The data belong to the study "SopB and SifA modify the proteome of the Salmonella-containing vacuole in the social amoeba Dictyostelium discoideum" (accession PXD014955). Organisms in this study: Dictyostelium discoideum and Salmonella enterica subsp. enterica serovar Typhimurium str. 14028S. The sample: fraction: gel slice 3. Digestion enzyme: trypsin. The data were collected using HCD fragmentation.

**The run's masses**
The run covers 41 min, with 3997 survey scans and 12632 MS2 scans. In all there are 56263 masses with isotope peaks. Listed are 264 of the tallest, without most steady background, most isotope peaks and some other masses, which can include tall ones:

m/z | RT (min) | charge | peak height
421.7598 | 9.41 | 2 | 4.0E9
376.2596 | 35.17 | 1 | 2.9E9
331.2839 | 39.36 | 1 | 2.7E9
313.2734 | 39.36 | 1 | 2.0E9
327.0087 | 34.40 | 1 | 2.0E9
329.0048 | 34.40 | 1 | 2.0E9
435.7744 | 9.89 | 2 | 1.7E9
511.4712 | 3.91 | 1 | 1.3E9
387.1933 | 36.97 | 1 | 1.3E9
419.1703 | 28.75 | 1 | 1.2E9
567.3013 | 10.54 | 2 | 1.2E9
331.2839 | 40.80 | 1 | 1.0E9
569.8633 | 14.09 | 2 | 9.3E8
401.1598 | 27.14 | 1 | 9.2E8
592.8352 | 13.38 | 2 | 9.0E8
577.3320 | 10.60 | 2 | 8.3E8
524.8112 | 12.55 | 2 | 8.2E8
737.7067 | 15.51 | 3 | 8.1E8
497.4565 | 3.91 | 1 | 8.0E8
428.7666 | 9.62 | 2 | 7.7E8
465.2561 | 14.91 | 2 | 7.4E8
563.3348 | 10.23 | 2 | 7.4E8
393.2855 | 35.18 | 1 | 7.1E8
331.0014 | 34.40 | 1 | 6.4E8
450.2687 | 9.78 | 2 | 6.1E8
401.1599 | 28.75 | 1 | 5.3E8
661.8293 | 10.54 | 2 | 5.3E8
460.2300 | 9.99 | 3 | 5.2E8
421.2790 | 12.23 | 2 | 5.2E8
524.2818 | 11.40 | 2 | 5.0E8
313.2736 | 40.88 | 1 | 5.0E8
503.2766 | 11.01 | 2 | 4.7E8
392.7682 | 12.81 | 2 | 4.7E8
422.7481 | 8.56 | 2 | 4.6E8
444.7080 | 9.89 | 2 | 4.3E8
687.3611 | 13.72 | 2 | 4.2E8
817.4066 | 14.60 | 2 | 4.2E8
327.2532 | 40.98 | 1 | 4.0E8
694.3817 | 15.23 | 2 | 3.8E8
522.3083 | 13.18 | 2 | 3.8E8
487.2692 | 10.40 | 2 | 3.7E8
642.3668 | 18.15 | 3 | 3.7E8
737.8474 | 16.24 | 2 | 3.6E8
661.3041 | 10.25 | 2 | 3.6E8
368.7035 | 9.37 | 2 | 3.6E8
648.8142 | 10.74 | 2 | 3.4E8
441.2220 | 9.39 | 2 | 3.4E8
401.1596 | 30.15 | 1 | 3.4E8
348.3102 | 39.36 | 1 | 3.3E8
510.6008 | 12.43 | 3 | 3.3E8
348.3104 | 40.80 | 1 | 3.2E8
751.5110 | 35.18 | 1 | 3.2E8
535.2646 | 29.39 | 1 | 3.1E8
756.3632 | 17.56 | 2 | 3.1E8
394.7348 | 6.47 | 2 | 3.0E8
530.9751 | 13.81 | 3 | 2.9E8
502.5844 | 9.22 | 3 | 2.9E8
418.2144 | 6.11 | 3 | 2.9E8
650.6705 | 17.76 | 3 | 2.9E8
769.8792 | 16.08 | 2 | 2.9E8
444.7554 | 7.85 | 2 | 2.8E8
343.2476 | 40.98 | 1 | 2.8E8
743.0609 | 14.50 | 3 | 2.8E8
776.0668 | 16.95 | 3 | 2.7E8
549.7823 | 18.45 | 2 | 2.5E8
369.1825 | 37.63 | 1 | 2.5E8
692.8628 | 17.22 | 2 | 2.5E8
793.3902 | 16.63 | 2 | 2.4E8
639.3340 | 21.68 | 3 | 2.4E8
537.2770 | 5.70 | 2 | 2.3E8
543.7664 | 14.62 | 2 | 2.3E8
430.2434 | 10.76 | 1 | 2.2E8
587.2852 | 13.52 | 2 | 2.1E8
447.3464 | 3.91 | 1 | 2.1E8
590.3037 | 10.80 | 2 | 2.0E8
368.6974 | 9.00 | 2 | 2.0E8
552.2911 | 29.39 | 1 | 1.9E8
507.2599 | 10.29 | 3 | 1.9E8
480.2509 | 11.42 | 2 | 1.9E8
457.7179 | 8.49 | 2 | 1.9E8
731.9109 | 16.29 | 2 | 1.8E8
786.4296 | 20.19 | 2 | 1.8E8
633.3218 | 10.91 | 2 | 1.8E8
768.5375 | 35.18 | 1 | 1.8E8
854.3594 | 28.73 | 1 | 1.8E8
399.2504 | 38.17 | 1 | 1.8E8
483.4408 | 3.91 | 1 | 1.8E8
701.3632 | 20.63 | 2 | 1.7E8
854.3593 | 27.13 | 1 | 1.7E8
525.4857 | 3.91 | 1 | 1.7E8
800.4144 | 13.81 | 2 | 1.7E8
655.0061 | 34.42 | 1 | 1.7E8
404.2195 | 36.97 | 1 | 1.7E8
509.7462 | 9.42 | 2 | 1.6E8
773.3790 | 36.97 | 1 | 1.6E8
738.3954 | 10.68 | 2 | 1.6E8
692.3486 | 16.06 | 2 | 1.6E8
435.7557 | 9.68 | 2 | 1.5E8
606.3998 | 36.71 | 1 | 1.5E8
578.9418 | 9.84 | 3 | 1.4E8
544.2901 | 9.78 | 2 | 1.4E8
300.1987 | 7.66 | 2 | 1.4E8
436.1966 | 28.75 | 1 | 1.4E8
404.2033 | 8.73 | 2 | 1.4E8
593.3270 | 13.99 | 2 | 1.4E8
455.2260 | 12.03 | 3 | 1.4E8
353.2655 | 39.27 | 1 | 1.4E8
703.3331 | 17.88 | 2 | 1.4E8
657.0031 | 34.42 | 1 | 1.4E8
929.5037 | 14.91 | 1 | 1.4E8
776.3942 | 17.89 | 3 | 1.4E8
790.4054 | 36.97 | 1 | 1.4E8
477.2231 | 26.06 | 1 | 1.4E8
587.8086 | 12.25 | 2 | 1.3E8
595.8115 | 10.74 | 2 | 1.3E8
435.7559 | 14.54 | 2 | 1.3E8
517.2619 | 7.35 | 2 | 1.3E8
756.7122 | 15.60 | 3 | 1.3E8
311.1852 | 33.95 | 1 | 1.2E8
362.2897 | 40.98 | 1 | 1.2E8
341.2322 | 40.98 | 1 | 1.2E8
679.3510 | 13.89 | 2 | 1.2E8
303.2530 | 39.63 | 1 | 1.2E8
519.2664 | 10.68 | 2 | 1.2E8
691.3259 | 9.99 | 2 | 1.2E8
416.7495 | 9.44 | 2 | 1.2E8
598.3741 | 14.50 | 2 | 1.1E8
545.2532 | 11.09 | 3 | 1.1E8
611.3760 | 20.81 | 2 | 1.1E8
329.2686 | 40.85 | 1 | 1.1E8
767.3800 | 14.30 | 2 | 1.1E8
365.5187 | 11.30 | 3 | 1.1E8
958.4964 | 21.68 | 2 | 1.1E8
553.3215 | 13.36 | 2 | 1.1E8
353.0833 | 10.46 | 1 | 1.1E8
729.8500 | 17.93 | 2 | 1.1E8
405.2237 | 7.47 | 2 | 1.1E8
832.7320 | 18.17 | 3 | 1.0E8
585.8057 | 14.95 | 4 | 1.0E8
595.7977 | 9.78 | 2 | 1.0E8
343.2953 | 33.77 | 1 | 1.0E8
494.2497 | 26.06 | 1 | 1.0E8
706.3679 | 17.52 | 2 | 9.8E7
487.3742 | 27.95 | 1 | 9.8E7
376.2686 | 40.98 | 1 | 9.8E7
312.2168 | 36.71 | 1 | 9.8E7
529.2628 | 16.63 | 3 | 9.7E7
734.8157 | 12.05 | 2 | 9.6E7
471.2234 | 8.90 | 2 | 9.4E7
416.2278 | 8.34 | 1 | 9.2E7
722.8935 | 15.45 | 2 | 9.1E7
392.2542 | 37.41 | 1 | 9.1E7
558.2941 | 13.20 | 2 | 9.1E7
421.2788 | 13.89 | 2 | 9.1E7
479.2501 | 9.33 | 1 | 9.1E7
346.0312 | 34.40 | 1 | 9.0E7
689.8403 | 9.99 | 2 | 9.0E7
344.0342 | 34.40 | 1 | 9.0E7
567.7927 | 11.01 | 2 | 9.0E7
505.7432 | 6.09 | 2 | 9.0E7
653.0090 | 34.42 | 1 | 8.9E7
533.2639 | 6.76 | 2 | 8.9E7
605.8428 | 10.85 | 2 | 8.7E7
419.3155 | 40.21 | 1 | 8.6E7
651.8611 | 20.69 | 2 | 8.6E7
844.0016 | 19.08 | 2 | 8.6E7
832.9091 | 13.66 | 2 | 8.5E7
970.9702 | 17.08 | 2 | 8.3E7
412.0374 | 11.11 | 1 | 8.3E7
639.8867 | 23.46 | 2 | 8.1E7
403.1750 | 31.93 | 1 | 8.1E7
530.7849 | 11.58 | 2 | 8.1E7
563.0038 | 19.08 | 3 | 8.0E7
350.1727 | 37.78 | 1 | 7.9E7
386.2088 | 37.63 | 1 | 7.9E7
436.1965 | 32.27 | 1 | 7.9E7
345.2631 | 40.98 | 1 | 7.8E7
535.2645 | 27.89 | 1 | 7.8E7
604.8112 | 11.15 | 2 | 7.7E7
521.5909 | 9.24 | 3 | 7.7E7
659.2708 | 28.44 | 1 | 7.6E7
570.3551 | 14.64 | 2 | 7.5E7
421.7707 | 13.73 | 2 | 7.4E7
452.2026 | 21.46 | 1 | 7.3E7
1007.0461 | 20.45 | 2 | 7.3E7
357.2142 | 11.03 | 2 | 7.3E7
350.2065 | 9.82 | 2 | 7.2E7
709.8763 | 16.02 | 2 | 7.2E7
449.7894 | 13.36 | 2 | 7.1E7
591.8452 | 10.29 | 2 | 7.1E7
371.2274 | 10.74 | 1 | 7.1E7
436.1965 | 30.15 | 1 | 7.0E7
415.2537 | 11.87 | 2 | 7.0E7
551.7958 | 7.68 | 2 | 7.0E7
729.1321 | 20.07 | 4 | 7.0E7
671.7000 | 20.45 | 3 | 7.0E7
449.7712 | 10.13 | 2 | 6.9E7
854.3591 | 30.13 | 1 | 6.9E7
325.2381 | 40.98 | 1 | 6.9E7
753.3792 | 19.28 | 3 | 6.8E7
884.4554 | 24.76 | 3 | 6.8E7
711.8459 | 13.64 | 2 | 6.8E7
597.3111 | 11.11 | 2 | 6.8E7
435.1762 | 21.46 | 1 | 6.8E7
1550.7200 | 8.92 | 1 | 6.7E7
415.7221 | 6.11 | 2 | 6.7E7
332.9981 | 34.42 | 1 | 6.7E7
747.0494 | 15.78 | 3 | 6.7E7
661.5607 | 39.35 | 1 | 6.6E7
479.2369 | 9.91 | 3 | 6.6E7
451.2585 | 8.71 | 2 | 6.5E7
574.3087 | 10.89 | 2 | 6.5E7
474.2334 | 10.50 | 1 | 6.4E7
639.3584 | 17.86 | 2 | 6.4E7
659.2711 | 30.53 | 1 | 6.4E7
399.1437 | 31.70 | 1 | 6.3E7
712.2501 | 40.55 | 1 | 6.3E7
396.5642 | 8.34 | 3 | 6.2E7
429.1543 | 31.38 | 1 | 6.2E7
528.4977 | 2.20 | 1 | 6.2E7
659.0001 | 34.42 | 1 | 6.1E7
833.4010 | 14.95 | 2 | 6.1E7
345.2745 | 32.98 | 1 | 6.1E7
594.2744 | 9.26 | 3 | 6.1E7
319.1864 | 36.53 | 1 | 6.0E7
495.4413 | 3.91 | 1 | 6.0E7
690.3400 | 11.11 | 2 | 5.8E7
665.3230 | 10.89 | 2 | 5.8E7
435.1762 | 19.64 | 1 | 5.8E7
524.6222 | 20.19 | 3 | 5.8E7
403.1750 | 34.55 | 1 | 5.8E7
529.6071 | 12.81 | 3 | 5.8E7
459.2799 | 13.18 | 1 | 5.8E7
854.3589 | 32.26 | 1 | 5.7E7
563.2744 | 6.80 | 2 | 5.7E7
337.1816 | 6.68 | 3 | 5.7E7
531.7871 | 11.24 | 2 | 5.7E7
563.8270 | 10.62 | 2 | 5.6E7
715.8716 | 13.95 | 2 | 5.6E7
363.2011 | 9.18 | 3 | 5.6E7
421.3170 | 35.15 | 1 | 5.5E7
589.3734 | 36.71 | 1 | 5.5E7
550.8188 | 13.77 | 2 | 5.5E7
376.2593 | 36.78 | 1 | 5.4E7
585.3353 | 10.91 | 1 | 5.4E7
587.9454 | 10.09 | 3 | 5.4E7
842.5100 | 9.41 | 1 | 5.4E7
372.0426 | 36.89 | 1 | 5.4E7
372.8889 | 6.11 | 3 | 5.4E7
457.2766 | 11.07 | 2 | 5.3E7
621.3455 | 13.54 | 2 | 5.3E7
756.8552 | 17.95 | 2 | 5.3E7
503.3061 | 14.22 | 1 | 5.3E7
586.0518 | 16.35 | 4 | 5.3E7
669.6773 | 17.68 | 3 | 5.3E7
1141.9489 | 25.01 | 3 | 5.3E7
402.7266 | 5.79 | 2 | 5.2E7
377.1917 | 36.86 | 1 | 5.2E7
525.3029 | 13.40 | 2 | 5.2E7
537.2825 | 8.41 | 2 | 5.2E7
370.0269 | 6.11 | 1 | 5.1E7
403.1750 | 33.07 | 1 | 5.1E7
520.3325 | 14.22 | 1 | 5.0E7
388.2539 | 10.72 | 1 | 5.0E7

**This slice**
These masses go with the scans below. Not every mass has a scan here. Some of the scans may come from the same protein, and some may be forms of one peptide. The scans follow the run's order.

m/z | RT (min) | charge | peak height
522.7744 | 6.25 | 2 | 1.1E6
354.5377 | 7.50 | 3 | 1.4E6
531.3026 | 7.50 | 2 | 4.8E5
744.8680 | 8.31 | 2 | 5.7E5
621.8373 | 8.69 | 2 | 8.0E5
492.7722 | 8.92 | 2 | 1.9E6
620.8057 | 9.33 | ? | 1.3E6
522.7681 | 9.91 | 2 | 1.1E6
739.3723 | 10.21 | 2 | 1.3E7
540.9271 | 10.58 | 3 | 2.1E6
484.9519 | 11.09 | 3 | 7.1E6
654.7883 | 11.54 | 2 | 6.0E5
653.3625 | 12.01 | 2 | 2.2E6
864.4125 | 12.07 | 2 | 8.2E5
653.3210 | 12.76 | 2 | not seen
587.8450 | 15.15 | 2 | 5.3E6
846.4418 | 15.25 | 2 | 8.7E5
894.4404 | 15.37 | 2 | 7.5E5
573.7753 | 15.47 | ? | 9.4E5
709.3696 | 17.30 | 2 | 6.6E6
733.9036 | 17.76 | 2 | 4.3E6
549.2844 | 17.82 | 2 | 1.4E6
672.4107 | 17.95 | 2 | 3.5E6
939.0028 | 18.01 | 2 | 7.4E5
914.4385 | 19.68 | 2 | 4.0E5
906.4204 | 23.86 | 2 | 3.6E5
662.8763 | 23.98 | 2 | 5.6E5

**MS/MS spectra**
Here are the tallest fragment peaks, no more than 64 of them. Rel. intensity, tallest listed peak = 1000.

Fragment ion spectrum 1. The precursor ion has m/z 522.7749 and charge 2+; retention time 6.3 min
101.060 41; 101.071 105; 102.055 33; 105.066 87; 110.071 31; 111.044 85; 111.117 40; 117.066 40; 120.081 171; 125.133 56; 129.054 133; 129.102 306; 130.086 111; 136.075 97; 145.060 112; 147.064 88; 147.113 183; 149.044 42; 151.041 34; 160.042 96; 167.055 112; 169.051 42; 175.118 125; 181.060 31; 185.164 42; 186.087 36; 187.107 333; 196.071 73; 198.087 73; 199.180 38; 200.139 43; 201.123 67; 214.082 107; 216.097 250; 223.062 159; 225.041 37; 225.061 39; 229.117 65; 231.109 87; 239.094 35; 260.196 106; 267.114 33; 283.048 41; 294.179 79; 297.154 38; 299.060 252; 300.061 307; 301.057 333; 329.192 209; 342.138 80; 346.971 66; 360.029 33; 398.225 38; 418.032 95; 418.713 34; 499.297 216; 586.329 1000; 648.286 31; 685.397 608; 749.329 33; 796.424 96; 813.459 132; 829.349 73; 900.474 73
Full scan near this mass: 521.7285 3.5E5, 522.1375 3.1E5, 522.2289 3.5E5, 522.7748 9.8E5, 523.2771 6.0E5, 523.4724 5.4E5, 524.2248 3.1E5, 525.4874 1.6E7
Annotation:
175.118	y1
329.192	y3
499.297	y5
586.329	y6
685.397	y7
813.459	y8
145.060	b2
796.424	y8-17
398.225	y8-18^2
214.082	b3-18
342.138	b4-18
117.066	a2
101.071	imm Q
ID: GSSQVSGIGPR
Confidence: 99%
Competing matches: none
Source protein: EGF-like domain-containing protein (DDB_G0270488, Q55E77)

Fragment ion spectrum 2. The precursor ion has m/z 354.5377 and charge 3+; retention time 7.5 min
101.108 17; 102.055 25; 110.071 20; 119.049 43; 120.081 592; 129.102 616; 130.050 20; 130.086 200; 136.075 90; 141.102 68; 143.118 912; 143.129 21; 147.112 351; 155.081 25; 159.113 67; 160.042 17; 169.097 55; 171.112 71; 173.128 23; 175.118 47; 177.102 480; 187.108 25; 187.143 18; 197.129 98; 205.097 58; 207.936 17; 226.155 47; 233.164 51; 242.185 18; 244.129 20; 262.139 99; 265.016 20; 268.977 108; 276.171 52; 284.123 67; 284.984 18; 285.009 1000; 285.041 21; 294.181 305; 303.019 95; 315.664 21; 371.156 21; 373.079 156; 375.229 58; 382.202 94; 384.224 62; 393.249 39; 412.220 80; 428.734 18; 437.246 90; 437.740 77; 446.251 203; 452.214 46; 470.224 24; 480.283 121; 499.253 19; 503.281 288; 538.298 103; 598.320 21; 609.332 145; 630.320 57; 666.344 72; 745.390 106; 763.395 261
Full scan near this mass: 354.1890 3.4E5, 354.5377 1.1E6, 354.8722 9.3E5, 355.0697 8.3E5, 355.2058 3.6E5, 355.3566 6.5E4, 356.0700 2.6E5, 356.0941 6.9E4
Annotation:
147.112	y1
294.181	y2
393.249	y3
197.129	y3^2
480.283	y4
666.344	y6
763.395	y7
382.202	y7^2
446.251	y8^2
171.112	b2
129.102	y1-18
130.086	y1-17
276.171	y2-18
745.390	y7-18
437.246	y8-18^2
437.740	y8-17^2
141.102	b3-18^2
143.118	a2
155.081	internal PG
159.113	internal SV-28
169.097	internal SV-18
187.108	internal SV
226.155	internal KP
242.185	internal IK
284.123	internal PGE
371.156	internal PGES
412.220	internal KPGE
470.224	internal PGESV
101.108	imm K
102.055	imm E
120.081	imm F
ID: GIKPGESVFK
Confidence: 99%
Competing matches: none
Source protein: Myosin ID heavy chain (myoD, P34109)

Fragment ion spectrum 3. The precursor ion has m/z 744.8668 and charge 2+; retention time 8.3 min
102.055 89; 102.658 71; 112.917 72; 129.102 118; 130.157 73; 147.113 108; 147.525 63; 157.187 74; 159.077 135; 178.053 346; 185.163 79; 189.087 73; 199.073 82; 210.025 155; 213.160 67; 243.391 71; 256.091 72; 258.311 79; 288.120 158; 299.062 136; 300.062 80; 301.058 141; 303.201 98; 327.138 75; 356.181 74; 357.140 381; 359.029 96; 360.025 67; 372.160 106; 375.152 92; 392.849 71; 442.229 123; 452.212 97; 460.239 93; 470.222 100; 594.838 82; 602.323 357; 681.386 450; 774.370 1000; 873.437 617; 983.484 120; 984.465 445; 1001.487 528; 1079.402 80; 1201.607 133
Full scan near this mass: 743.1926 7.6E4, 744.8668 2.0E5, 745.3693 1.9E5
Annotation:
147.113	y1
303.201	y3
602.323	y6
774.370	y8
873.437	y9
1001.487	y10
1201.607	y12
159.077	b2
288.120	b3
375.152	b4
129.102	y1-18
983.484	y10-18
984.465	y10-17
357.140	b4-18
470.222	b5-18
102.055	imm E
ID: TGESIQVGDGNQGVK
Confidence: 99%
Competing matches: none
Source protein: Coronin-B (corB, Q55E54)

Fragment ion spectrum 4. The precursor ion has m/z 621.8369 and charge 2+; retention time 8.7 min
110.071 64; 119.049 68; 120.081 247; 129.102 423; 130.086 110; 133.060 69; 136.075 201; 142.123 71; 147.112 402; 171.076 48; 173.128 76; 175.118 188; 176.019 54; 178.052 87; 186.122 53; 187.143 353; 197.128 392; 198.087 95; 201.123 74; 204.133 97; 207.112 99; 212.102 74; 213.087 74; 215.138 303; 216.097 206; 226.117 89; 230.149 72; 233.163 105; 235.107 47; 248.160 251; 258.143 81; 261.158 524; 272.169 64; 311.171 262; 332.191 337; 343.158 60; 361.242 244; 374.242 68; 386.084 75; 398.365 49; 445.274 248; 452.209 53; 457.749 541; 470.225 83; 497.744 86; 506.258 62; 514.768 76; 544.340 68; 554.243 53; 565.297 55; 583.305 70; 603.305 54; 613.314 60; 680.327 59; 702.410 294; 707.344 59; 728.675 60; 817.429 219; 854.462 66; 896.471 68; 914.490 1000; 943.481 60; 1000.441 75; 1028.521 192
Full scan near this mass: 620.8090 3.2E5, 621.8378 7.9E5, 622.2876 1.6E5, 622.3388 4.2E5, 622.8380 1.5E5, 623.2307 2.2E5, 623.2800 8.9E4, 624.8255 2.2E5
Annotation:
147.112	y1
261.158	y2
332.191	y3
445.274	y4
544.340	y5
702.410	y7
817.429	y8
914.490	y9
457.749	y9^2
1028.521	y10
514.768	y10^2
565.297	y11^2
215.138	b2
129.102	y1-18
130.086	y1-17
896.471	y9-18
506.258	y10-17^2
197.128	b2-18
311.171	b3-18
187.143	a2
613.314	parent-17^2
173.128	internal TV-28
198.087	internal TN-18
201.123	internal TV
212.102	internal NP
213.087	internal PD
216.097	internal TN
258.143	internal GTV
470.225	internal PDGTV
583.305	internal PDGTVI
ID: LTNPDGTVIANK
Confidence: 99%
Competing matches: none
Source protein: SH3 domain-containing protein (docD, Q54PB7)

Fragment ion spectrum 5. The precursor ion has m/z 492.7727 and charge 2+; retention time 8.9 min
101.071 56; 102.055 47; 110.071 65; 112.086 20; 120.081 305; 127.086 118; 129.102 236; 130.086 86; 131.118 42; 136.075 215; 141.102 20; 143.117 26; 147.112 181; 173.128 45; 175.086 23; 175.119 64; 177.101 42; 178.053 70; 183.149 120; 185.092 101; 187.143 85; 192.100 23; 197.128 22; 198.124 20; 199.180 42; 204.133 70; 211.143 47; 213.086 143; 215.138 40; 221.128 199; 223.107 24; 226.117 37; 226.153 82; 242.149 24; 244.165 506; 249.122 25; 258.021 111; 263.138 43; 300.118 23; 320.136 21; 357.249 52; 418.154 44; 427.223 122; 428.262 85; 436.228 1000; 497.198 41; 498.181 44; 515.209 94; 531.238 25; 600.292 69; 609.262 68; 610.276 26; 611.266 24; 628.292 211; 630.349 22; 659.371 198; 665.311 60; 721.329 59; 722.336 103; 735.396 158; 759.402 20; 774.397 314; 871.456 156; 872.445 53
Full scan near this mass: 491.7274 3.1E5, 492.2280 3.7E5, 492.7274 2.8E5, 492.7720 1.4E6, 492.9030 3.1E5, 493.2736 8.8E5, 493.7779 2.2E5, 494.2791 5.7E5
Annotation:
147.112	y1
244.165	y2
357.249	y3
659.371	y6
774.397	y7
871.456	y8
436.228	y8^2
211.143	b2
628.292	b6
129.102	y1-18
130.086	y1-17
226.153	y2-18
427.223	y8-18^2
610.276	b6-18
611.266	b6-17
183.149	a2
185.092	internal PD-28
213.086	internal PD
300.118	internal PDS
418.154	internal DSTN
515.209	internal PDSTN
ID: LPDSTNIPK
Confidence: 99%
Competing matches: none
Source protein: EGF-like domain-containing protein (DDB_G0270488, Q55E77)

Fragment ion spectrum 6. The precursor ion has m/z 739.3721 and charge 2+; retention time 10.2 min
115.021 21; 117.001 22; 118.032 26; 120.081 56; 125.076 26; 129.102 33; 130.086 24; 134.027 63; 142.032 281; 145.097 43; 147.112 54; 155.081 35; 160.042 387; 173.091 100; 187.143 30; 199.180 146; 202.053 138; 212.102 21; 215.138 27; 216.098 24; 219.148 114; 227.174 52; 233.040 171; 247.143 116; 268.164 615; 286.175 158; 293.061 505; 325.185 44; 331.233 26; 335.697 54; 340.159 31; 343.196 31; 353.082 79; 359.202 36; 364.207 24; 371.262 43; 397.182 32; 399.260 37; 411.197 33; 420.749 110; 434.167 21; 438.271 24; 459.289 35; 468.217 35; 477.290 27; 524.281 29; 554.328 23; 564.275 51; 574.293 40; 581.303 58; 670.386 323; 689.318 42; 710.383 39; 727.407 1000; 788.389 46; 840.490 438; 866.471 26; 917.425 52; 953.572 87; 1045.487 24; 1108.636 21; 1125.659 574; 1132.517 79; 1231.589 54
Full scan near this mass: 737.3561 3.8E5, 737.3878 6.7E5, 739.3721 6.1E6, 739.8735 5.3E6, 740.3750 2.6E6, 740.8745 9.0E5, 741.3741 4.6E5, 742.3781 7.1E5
Annotation:
359.202	y3
574.293	y5
689.318	y6
788.389	y7
917.425	y8
1045.487	y9
1132.517	y10
1231.589	y11
247.143	b2
219.148	a2
120.081	imm F
ID: FVVSQEVDNTPSR
Confidence: 90%
Competing matches: none
Source protein: Coronin-B (corB, Q55E54)

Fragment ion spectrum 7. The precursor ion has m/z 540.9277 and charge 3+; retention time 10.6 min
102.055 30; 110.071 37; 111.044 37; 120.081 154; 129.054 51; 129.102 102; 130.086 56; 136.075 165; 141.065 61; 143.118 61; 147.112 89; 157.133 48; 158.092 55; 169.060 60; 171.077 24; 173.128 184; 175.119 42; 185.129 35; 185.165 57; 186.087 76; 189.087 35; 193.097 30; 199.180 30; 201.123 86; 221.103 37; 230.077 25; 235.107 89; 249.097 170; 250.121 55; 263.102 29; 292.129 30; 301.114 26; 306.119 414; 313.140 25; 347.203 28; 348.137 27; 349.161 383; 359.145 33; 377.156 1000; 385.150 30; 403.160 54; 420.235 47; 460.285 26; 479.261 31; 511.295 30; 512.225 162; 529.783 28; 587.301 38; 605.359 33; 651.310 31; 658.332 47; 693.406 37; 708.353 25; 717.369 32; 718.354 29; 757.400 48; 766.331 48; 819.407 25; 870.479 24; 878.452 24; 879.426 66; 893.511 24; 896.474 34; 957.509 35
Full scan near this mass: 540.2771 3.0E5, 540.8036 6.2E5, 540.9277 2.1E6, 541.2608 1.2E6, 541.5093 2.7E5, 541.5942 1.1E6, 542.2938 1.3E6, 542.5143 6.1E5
Annotation:
147.112	y1
511.295	y4
658.332	y5
757.400	y6
870.479	y7
957.509	y8
479.261	y8^2
529.783	y9^2
587.301	y10^2
718.354	y12^2
186.087	b2
301.114	b3
129.102	y1-18
130.086	y1-17
693.406	y6-64
893.511	y8-64
169.060	b2-17
158.092	a2
110.071	imm H
120.081	imm F
ID: ANDFDTSLVM[Oxidation]HQVK
Confidence: 99%
Competing matches: none
Source protein: Myosin ID heavy chain (myoD, P34109)

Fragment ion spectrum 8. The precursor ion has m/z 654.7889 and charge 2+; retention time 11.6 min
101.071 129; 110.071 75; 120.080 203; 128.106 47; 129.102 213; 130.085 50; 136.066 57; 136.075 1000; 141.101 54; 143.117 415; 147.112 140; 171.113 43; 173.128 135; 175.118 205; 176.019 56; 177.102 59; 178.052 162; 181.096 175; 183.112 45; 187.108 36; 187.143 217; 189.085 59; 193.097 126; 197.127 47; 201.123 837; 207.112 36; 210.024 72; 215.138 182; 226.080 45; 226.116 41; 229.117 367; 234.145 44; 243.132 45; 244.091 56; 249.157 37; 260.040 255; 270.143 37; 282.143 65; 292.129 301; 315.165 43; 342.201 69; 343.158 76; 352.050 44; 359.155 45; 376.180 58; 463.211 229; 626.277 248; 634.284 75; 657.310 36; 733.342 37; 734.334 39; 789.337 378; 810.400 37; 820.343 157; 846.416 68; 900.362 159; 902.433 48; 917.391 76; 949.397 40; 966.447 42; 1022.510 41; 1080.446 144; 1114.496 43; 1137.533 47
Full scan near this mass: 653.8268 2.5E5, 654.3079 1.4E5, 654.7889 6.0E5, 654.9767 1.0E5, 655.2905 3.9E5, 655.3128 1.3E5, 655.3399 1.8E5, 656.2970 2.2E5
Annotation:
147.112	y1
376.180	y3
463.211	y4
626.277	y5
789.337	y6
917.391	y7
1080.446	y8
229.117	b2
129.102	y1-18
130.085	y1-17
359.155	y3-17
900.362	y7-17
201.123	a2
292.129	internal YQ
101.071	imm Q
136.075	imm Y
ID: DIYQYYSNDK
Confidence: 99%
Competing matches: none
Source protein: EGF-like domain-containing protein (DDB_G0277555, Q54ZK0)

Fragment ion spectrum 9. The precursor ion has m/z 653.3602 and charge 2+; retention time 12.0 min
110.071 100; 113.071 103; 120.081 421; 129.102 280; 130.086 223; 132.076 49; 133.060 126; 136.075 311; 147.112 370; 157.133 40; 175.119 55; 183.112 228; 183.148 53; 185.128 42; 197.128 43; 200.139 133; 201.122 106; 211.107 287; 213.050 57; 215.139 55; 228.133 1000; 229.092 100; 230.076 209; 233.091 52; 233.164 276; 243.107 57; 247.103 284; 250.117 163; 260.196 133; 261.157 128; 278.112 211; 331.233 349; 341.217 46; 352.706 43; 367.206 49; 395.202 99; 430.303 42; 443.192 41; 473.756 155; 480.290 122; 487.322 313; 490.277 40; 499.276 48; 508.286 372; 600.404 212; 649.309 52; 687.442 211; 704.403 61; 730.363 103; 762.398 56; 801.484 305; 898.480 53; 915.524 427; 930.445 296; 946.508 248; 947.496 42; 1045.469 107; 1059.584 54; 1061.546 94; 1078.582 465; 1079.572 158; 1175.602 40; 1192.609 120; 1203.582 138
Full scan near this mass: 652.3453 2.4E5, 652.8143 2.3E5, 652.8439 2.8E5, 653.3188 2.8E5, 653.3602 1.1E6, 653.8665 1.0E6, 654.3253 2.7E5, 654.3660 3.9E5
Annotation:
147.112	y1
260.196	y2
331.233	y3
430.303	y4
487.322	y5
600.404	y6
687.442	y7
801.484	y8
915.524	y9
1078.582	y10
228.133	b2
129.102	y1-18
130.086	y1-17
1061.546	y10-17
1175.602	y11-17
211.107	b2-17
200.139	a2
157.133	internal AI-28
183.112	internal SI-18
185.128	internal AI
201.122	internal SI
229.092	internal NN
250.117	internal NY-28
278.112	internal NY
341.217	internal IGVA
136.075	imm Y
ID: INYNNSIGVAIK
Confidence: 99%
Competing matches: none
Source protein: Myosin ID heavy chain (myoD, P34109)

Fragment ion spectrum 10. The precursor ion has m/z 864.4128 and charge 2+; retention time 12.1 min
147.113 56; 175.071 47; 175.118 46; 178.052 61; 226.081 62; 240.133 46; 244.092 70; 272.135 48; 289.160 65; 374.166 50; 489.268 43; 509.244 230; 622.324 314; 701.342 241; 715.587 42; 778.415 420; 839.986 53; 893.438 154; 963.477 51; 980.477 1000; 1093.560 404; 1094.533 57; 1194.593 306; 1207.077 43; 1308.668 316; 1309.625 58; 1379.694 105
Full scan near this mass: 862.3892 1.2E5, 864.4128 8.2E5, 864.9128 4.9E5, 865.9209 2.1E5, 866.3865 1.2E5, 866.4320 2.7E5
Annotation:
175.118	y1
289.160	y2
509.244	y4
622.324	y5
778.415	y7
893.438	y8
980.477	y9
1093.560	y10
1194.593	y11
1308.668	y12
1379.694	y13
175.071	b2
272.135	y2-17
244.092	b3-18
374.166	internal SANT
ID: SSSSANTISDGVLGYNR
Confidence: 99%
Competing matches: none
Source protein: EGF-like domain-containing protein (DDB_G0270488, Q55E77)

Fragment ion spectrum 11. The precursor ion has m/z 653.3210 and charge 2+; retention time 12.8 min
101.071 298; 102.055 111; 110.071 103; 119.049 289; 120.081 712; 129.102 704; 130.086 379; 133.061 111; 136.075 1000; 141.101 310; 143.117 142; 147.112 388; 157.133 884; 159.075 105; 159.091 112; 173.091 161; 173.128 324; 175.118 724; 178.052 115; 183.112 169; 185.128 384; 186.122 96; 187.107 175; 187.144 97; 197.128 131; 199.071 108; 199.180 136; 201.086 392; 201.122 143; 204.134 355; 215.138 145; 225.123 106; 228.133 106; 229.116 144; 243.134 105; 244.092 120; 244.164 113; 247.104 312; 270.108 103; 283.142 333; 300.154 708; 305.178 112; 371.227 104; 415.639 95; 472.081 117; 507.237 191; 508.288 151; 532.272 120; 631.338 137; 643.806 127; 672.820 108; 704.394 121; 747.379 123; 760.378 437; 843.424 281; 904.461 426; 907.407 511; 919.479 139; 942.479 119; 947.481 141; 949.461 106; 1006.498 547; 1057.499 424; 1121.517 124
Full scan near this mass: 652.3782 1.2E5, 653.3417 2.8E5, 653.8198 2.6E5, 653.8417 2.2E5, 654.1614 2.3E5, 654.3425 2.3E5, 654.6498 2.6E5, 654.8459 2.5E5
Annotation:
175.118	y1
532.272	y4
631.338	y5
760.378	y6
907.407	y7
1006.498	y8
1121.517	y9
185.128	b2
300.154	b3
157.133	a2
102.055	imm E
ID: ALDVM[Oxidation]EVEIDR
Confidence: 99%
Competing matches: none
Source protein: Coronin-B (corB, Q55E54)

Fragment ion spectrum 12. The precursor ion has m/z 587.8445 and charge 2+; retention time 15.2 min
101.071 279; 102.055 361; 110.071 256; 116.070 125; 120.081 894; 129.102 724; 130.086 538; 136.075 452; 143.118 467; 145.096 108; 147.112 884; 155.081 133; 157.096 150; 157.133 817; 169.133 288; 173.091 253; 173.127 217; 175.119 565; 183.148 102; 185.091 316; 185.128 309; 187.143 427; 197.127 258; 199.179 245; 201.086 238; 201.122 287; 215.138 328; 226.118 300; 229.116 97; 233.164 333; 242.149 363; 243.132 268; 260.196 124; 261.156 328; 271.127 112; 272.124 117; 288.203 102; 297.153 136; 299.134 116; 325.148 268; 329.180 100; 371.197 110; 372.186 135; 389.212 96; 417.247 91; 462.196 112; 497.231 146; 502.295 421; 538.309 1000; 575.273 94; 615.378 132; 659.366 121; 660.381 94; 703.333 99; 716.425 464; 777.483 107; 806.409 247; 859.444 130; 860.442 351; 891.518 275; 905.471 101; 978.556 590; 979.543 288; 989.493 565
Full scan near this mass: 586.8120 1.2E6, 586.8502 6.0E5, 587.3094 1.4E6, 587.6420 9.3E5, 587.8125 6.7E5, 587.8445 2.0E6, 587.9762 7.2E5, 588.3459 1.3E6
Annotation:
147.112	y1
260.196	y2
777.483	y6
891.518	y7
978.556	y8
538.309	y9^2
197.127	b2
129.102	y1-18
130.086	y1-17
169.133	a2
299.134	internal PSN
462.196	internal PSNY
703.333	internal PSNYLQ
101.071	imm Q
136.075	imm Y
ID: VPSNYLQLIK
Confidence: 99%
Competing matches: none
Source protein: Myosin ID heavy chain (myoD, P34109)

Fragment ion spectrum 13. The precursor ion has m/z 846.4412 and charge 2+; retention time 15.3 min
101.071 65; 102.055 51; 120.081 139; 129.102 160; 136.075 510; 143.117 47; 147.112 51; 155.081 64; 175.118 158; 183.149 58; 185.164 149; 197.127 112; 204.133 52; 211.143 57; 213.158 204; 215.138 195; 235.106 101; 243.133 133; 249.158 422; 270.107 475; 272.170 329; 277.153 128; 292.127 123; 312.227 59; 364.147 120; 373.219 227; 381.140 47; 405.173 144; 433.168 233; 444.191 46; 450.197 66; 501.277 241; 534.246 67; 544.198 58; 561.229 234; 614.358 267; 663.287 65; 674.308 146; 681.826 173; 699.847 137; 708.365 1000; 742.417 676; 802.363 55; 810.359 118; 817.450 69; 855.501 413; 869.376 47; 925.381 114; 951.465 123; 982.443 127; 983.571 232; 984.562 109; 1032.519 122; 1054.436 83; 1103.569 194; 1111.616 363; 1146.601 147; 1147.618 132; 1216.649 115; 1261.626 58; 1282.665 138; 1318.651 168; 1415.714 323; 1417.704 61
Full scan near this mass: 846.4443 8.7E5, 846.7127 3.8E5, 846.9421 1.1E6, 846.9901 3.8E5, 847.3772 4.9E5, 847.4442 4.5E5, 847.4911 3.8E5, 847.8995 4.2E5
Annotation:
175.118	y1
272.170	y2
373.219	y3
501.277	y4
614.358	y5
742.417	y6
855.501	y7
1415.714	y12
708.365	y12^2
277.153	b2
699.847	y12-17^2
249.158	a2
155.081	internal PG
270.107	internal PGD
292.127	internal YQ
433.168	internal YPGD
561.229	internal PGDYQ
674.308	internal PGDYQI
101.071	imm Q
136.075	imm Y
ID: IYPGDYQIQIQTPR
Confidence: 99%
Competing matches: none
Source protein: EGF-like domain-containing protein (DDB_G0270488, Q55E77)

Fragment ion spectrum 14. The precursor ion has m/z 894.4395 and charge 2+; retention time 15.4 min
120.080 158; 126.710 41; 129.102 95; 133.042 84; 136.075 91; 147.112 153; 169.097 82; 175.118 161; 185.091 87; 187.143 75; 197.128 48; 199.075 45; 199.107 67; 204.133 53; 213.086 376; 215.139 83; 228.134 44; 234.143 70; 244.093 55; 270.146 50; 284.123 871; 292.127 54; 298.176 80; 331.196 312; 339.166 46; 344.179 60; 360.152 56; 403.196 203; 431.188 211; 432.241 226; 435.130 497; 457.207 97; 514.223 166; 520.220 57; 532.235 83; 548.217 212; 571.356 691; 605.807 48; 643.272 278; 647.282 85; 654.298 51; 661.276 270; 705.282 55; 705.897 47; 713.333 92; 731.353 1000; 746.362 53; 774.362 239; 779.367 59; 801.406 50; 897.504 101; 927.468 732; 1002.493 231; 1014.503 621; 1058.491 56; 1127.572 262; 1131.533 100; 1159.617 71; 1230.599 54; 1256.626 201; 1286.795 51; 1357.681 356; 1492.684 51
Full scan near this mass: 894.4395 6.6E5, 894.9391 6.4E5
Annotation:
147.112	y1
234.143	y2
331.196	y3
432.241	y4
731.353	y7
927.468	y9
1014.503	y10
1127.572	y11
1256.626	y12
1357.681	y13
213.086	b2
284.123	b3
431.188	b4
532.235	b5
661.276	b6
774.362	b7
129.102	y1-18
713.333	y7-18
514.223	b5-18
643.272	b6-18
185.091	a2
403.196	a4
746.362	a7
169.097	internal PA
197.128	internal PV
199.107	internal TP
298.176	internal LSP
344.179	internal TEL
120.080	imm F
ID: DPAFTELSPVPSDTPSK
Confidence: 99%
Competing matches: none
Source protein: Coronin-B (corB, Q55E54)

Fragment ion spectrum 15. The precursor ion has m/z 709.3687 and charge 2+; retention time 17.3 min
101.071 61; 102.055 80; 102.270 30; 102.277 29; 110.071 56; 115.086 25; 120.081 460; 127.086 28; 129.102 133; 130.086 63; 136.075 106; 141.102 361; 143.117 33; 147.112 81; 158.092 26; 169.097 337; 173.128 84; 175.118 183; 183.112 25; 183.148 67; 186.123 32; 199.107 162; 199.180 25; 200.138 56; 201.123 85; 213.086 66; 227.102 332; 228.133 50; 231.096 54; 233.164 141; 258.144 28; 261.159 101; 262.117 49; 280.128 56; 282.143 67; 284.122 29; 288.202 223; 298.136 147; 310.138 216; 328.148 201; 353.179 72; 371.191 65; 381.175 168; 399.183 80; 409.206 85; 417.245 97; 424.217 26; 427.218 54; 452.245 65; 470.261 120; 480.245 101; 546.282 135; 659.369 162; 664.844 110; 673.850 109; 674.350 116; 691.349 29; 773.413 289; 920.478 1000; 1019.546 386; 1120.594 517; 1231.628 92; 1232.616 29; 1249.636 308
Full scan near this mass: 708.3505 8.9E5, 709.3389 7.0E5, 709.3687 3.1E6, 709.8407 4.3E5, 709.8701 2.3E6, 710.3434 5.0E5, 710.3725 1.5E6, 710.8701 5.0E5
Annotation:
175.118	y1
288.202	y2
417.245	y3
546.282	y4
659.369	y5
773.413	y6
920.478	y7
1019.546	y8
1120.594	y9
1249.636	y10
673.850	y11^2
169.097	b2
298.136	b3
399.183	b4
158.092	y1-17
1231.628	y10-18
1232.616	y10-17
664.844	y11-18^2
280.128	b3-18
381.175	b4-18
480.245	b5-18
141.102	a2
371.191	a4
173.128	internal TV-28
183.112	internal TV-18
199.107	internal PE-28
200.138	internal NL-28
201.123	internal TV
213.086	internal ET-18
227.102	internal PE
228.133	internal NL
231.096	internal ET
262.117	internal FN
310.138	internal PET-18
328.148	internal PET
427.218	internal PETV
102.055	imm E
120.081	imm F
674.350	y11^2 iso1
ID: APETVFNLEELR
Confidence: 99%
Competing matches: none
Source protein: Myosin ID heavy chain (myoD, P34109)

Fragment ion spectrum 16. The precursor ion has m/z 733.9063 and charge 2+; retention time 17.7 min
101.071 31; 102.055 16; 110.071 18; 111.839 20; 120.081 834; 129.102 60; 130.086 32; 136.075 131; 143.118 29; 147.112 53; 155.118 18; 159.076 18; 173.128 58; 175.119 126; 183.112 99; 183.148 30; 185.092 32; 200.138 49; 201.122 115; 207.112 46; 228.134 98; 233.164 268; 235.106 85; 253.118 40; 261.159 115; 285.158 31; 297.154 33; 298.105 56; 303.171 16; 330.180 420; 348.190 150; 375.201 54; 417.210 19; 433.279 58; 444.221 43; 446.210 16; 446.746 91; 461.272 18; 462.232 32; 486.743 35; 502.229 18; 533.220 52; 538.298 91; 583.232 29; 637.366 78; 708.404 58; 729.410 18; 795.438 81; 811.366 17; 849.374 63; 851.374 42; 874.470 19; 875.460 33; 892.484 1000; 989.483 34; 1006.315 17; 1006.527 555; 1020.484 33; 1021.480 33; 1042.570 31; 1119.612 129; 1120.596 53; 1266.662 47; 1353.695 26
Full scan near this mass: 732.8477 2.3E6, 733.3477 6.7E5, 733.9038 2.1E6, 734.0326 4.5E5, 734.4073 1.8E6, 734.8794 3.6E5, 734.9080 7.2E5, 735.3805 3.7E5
Annotation:
175.119	y1
538.298	y4
637.366	y5
708.404	y6
795.438	y7
892.484	y8
446.746	y8^2
1006.527	y9
1119.612	y10
1266.662	y11
1353.695	y12
201.122	b2
348.190	b3
461.272	b4
874.470	y8-18
875.460	y8-17
183.112	b2-18
330.180	b3-18
173.128	a2
433.279	a4
159.076	internal SA
185.092	internal PS
200.138	internal IN-28
207.112	internal SF-28
228.134	internal IN
233.164	internal FI-28
235.106	internal SF
261.159	internal FI
375.201	internal FIN
462.232	internal SFIN
120.081	imm F
136.075	imm Y
ID: ISFINPSAVSYIR
Confidence: 99%
Competing matches: none
Source protein: EGF-like domain-containing protein (DDB_G0270488, Q55E77)

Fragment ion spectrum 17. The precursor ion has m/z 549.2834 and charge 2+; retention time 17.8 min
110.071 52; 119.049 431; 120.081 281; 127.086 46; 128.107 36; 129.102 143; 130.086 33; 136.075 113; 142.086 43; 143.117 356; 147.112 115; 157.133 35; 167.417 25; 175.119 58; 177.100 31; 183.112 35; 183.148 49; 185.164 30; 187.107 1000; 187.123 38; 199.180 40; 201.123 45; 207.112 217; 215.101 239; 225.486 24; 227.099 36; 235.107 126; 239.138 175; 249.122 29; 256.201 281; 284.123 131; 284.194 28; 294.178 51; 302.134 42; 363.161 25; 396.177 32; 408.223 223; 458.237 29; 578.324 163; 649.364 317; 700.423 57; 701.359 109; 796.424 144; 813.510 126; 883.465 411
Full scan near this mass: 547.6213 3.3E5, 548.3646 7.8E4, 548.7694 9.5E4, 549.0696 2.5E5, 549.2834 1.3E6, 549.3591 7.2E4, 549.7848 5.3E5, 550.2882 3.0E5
Annotation:
147.112	y1
294.178	y2
408.223	y3
578.324	y5
649.364	y6
796.424	y7
883.465	y8
215.101	b2
302.134	b3
129.102	y1-18
130.086	y1-17
284.123	b3-18
187.107	a2
207.112	internal SF-28
235.107	internal SF
120.081	imm F
ID: DVSFAGINFK
Confidence: 99%
Competing matches: none
Source protein: EGF-like domain-containing protein (DDB_G0277555, Q54ZK0)

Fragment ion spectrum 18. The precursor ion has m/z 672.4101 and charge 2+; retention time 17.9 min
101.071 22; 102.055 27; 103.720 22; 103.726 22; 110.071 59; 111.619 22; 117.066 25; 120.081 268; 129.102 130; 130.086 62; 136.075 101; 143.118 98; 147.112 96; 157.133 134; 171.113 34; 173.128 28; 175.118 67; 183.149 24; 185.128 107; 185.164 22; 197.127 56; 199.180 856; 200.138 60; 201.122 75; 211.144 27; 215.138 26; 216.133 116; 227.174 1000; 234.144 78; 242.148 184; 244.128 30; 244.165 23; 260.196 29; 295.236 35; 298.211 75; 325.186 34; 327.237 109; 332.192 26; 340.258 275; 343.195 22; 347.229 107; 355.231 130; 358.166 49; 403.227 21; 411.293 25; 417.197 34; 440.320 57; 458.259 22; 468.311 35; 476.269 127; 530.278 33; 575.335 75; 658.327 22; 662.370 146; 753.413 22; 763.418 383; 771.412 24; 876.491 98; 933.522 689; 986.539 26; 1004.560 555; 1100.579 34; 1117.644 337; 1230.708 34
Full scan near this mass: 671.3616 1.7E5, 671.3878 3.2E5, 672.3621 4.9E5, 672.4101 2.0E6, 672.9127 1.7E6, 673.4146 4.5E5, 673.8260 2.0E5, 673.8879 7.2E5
Annotation:
147.112	y1
234.144	y2
347.229	y3
476.269	y4
575.335	y5
662.370	y6
763.418	y7
876.491	y8
933.522	y9
1004.560	y10
1117.644	y11
227.174	b2
340.258	b3
411.293	b4
468.311	b5
129.102	y1-18
130.086	y1-17
216.133	y2-18
458.259	y4-18
986.539	y10-18
199.180	a2
440.320	a5
143.118	internal GI-28
157.133	internal LA-28
171.113	internal GI
173.128	internal LS-28
185.128	internal LA
197.127	internal IT-18
201.122	internal LS
215.138	internal IT
242.148	internal LAG
298.211	internal LLA
343.195	internal AGIT
355.231	internal LLAG
417.197	internal TSVE
102.055	imm E
ID: LLLAGITSVELSK
Confidence: 99%
Competing matches: none
Source protein: Myosin ID heavy chain (myoD, P34109)

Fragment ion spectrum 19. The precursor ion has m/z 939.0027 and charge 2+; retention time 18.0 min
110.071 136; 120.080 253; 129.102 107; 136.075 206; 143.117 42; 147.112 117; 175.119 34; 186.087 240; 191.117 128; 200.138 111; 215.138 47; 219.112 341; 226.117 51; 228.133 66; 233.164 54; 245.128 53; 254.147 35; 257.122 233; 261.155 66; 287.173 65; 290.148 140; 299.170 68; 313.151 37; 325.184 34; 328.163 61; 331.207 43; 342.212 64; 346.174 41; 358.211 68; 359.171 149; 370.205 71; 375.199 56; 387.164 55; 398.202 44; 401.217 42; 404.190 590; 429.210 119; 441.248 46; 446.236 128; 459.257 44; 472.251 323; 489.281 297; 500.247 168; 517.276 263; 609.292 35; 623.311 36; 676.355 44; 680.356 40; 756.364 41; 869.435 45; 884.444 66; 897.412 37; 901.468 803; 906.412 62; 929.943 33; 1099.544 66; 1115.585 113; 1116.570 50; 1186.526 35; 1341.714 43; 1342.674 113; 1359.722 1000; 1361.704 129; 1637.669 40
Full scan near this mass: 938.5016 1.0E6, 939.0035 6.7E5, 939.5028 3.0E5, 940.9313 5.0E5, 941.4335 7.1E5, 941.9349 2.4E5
Annotation:
147.112	y1
261.155	y2
676.355	y6
901.468	y8
1115.585	y10
1359.722	y12
680.356	y12^2
219.112	b2
290.148	b3
404.190	b4
517.276	b5
129.102	y1-18
884.444	y8-17
623.311	y11-17^2
1341.714	y12-18
1342.674	y12-17
387.164	b4-17
500.247	b5-17
191.117	a2
489.281	a5
186.087	internal AN
200.138	internal NI-28
215.138	internal TL
226.117	internal PQ
228.133	internal NI
245.128	internal PF
257.122	internal AAN
299.170	internal ANI
313.151	internal PQS
325.184	internal NIP
328.163	internal PFT-18
346.174	internal PFT
358.211	internal IPF
370.205	internal AANI
459.257	internal IPFT
472.251	internal NIPF
120.080	imm F
ID: FAANIPFTLPQSNTINK with an M+1 precursor
Confidence: 99%
Competing matches: none
Source protein: EGF-like domain-containing protein (DDB_G0270488, Q55E77)

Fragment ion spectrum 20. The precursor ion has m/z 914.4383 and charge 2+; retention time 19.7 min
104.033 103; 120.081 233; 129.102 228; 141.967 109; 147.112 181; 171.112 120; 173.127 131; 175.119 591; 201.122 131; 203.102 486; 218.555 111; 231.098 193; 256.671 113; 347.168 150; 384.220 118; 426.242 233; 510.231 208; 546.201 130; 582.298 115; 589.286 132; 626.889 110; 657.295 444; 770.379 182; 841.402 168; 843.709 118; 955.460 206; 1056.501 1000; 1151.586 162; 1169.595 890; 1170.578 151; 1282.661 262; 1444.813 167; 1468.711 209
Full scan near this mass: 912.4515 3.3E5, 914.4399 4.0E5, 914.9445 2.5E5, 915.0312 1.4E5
Annotation:
175.119	y1
347.168	y3
510.231	y4
657.295	y5
770.379	y6
955.460	y8
1056.501	y9
1169.595	y10
1282.661	y11
231.098	b2
546.201	b5
1151.586	y10-18
203.102	a2
120.081	imm F
ID: TEEGELLTNALFYGDR
Confidence: 99%
Competing matches: none
Source protein: SH3 domain-containing protein (docD, Q54PB7)

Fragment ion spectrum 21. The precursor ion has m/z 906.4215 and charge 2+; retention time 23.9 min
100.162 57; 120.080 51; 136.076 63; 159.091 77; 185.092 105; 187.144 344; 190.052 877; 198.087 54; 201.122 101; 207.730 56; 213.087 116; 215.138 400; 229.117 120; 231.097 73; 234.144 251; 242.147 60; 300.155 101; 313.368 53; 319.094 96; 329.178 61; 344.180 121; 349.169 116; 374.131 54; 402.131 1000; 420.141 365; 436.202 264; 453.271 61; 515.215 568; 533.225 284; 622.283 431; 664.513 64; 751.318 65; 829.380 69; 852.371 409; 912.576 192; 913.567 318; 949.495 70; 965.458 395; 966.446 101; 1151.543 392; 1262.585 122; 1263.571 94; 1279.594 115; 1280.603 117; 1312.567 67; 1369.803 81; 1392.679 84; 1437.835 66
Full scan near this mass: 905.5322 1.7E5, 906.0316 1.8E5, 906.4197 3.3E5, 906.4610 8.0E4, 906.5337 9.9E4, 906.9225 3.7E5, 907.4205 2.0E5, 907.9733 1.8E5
Annotation:
234.144	y2
349.169	y3
436.202	y4
622.283	y5
751.318	y6
852.371	y7
965.458	y8
1151.543	y10
1279.594	y11
1392.679	y12
190.052	b1
319.094	b2
420.141	b3
533.225	b4
1262.585	y11-17
402.131	b3-18
515.215	b4-18
829.380	b7-18
187.144	internal TI-28
213.087	internal ET-18
215.138	internal TI
231.097	internal ET
242.147	internal IQ
329.178	internal IQS
344.180	internal ETI
159.091	imm W
1280.603	y11 iso1
ID: [Acetyl]-M[Oxidation]ETIQSVITEWSDSK
Confidence: 99%
Competing matches: none
Source protein: Putative fatty acid elongase DDB_G0272012 (DDB_G0272012, Q86JM5)

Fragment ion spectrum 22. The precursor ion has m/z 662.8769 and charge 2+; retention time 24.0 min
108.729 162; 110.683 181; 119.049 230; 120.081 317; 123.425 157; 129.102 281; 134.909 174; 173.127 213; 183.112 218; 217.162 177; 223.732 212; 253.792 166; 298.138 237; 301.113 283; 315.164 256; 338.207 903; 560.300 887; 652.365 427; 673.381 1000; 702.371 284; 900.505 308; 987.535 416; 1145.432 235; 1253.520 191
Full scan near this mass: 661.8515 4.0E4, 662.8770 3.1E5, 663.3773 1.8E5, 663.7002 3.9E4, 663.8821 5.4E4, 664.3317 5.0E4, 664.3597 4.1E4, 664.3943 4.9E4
Annotation:
560.300	y5
673.381	y6
900.505	y8
987.535	y9
338.207	b3
652.365	b6
129.102	y1-18
301.113	internal DNA
315.164	internal LSN
ID: [Gln->pyro-Glu]-QILSNLIDNAIK
Confidence: 90%
Competing matches: none
Source protein: Hybrid signal transduction histidine kinase I (dhkI-1, Q86AT9)

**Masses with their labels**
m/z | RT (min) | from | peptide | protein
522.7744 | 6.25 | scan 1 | GSSQVSGIGPR | EGF-like domain-containing protein (Q55E77)
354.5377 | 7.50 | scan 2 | GIKPGESVFK | myoD
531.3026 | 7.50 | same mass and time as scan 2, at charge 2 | GIKPGESVFK | myoD
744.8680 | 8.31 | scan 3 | TGESIQVGDGNQGVK | corB
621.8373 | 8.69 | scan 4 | LTNPDGTVIANK | docD
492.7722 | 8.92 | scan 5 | LPDSTNIPK | EGF-like domain-containing protein (Q55E77)
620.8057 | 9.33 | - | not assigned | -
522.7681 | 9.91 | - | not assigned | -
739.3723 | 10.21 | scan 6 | FVVSQEVDNTPSR | corB
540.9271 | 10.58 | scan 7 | ANDFDTSLVM[Oxidation]HQVK | myoD
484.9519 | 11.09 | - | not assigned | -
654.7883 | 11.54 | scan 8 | DIYQYYSNDK | EGF-like domain-containing protein (Q54ZK0)
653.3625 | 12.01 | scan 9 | INYNNSIGVAIK | myoD
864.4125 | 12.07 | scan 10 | SSSSANTISDGVLGYNR | EGF-like domain-containing protein (Q55E77)
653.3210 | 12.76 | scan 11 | ALDVM[Oxidation]EVEIDR | corB
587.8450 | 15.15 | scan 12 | VPSNYLQLIK | myoD
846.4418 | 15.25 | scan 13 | IYPGDYQIQIQTPR | EGF-like domain-containing protein (Q55E77)
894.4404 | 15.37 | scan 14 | DPAFTELSPVPSDTPSK | corB
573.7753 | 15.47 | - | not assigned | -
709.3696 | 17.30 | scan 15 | APETVFNLEELR | myoD
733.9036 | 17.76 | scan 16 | ISFINPSAVSYIR | EGF-like domain-containing protein (Q55E77)
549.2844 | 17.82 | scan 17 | DVSFAGINFK | EGF-like domain-containing protein (Q54ZK0)
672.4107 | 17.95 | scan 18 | LLLAGITSVELSK | myoD
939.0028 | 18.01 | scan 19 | FAANIPFTLPQSNTINK with an M+1 precursor | EGF-like domain-containing protein (Q55E77)
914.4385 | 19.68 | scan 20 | TEEGELLTNALFYGDR | docD
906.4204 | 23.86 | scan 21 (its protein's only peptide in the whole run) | [Acetyl]-M[Oxidation]ETIQSVITEWSDSK | DDB_G0272012 (rests on one peptide)
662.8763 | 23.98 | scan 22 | [Gln->pyro-Glu]-QILSNLIDNAIK | dhkI-1

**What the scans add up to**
- Scans 1, 5, 10, 13, 16 and 19: 6 peptides of EGF-like domain-containing protein (DDB_G0270488, Q55E77). These scans cover residues 242-258, 603-616, 854-870, 1246-1258, 1490-1500 and 1871-1879 of its 3534 residues.
- Scans 2, 7, 9, 12, 15 and 18: 6 peptides of Myosin ID heavy chain (myoD, P34109). These scans cover residues 590-603, 675-686, 815-827, 868-879, 897-906 and 1007-1016 of its 1109 residues.
- Scans 3, 6, 11 and 14: 4 peptides of Coronin-B (corB, Q55E54). These scans cover residues 202-216, 299-315, 324-334 and 906-918 of its 962 residues.
- Scans 4 and 20: 2 peptides of SH3 domain-containing protein (docD, Q54PB7). These scans cover residues 671-686 and 747-758 of its 1924 residues.
- Scans 8 and 17: 2 peptides of EGF-like domain-containing protein (DDB_G0277555, Q54ZK0). These scans cover residues 757-766 and 885-894 of its 1113 residues.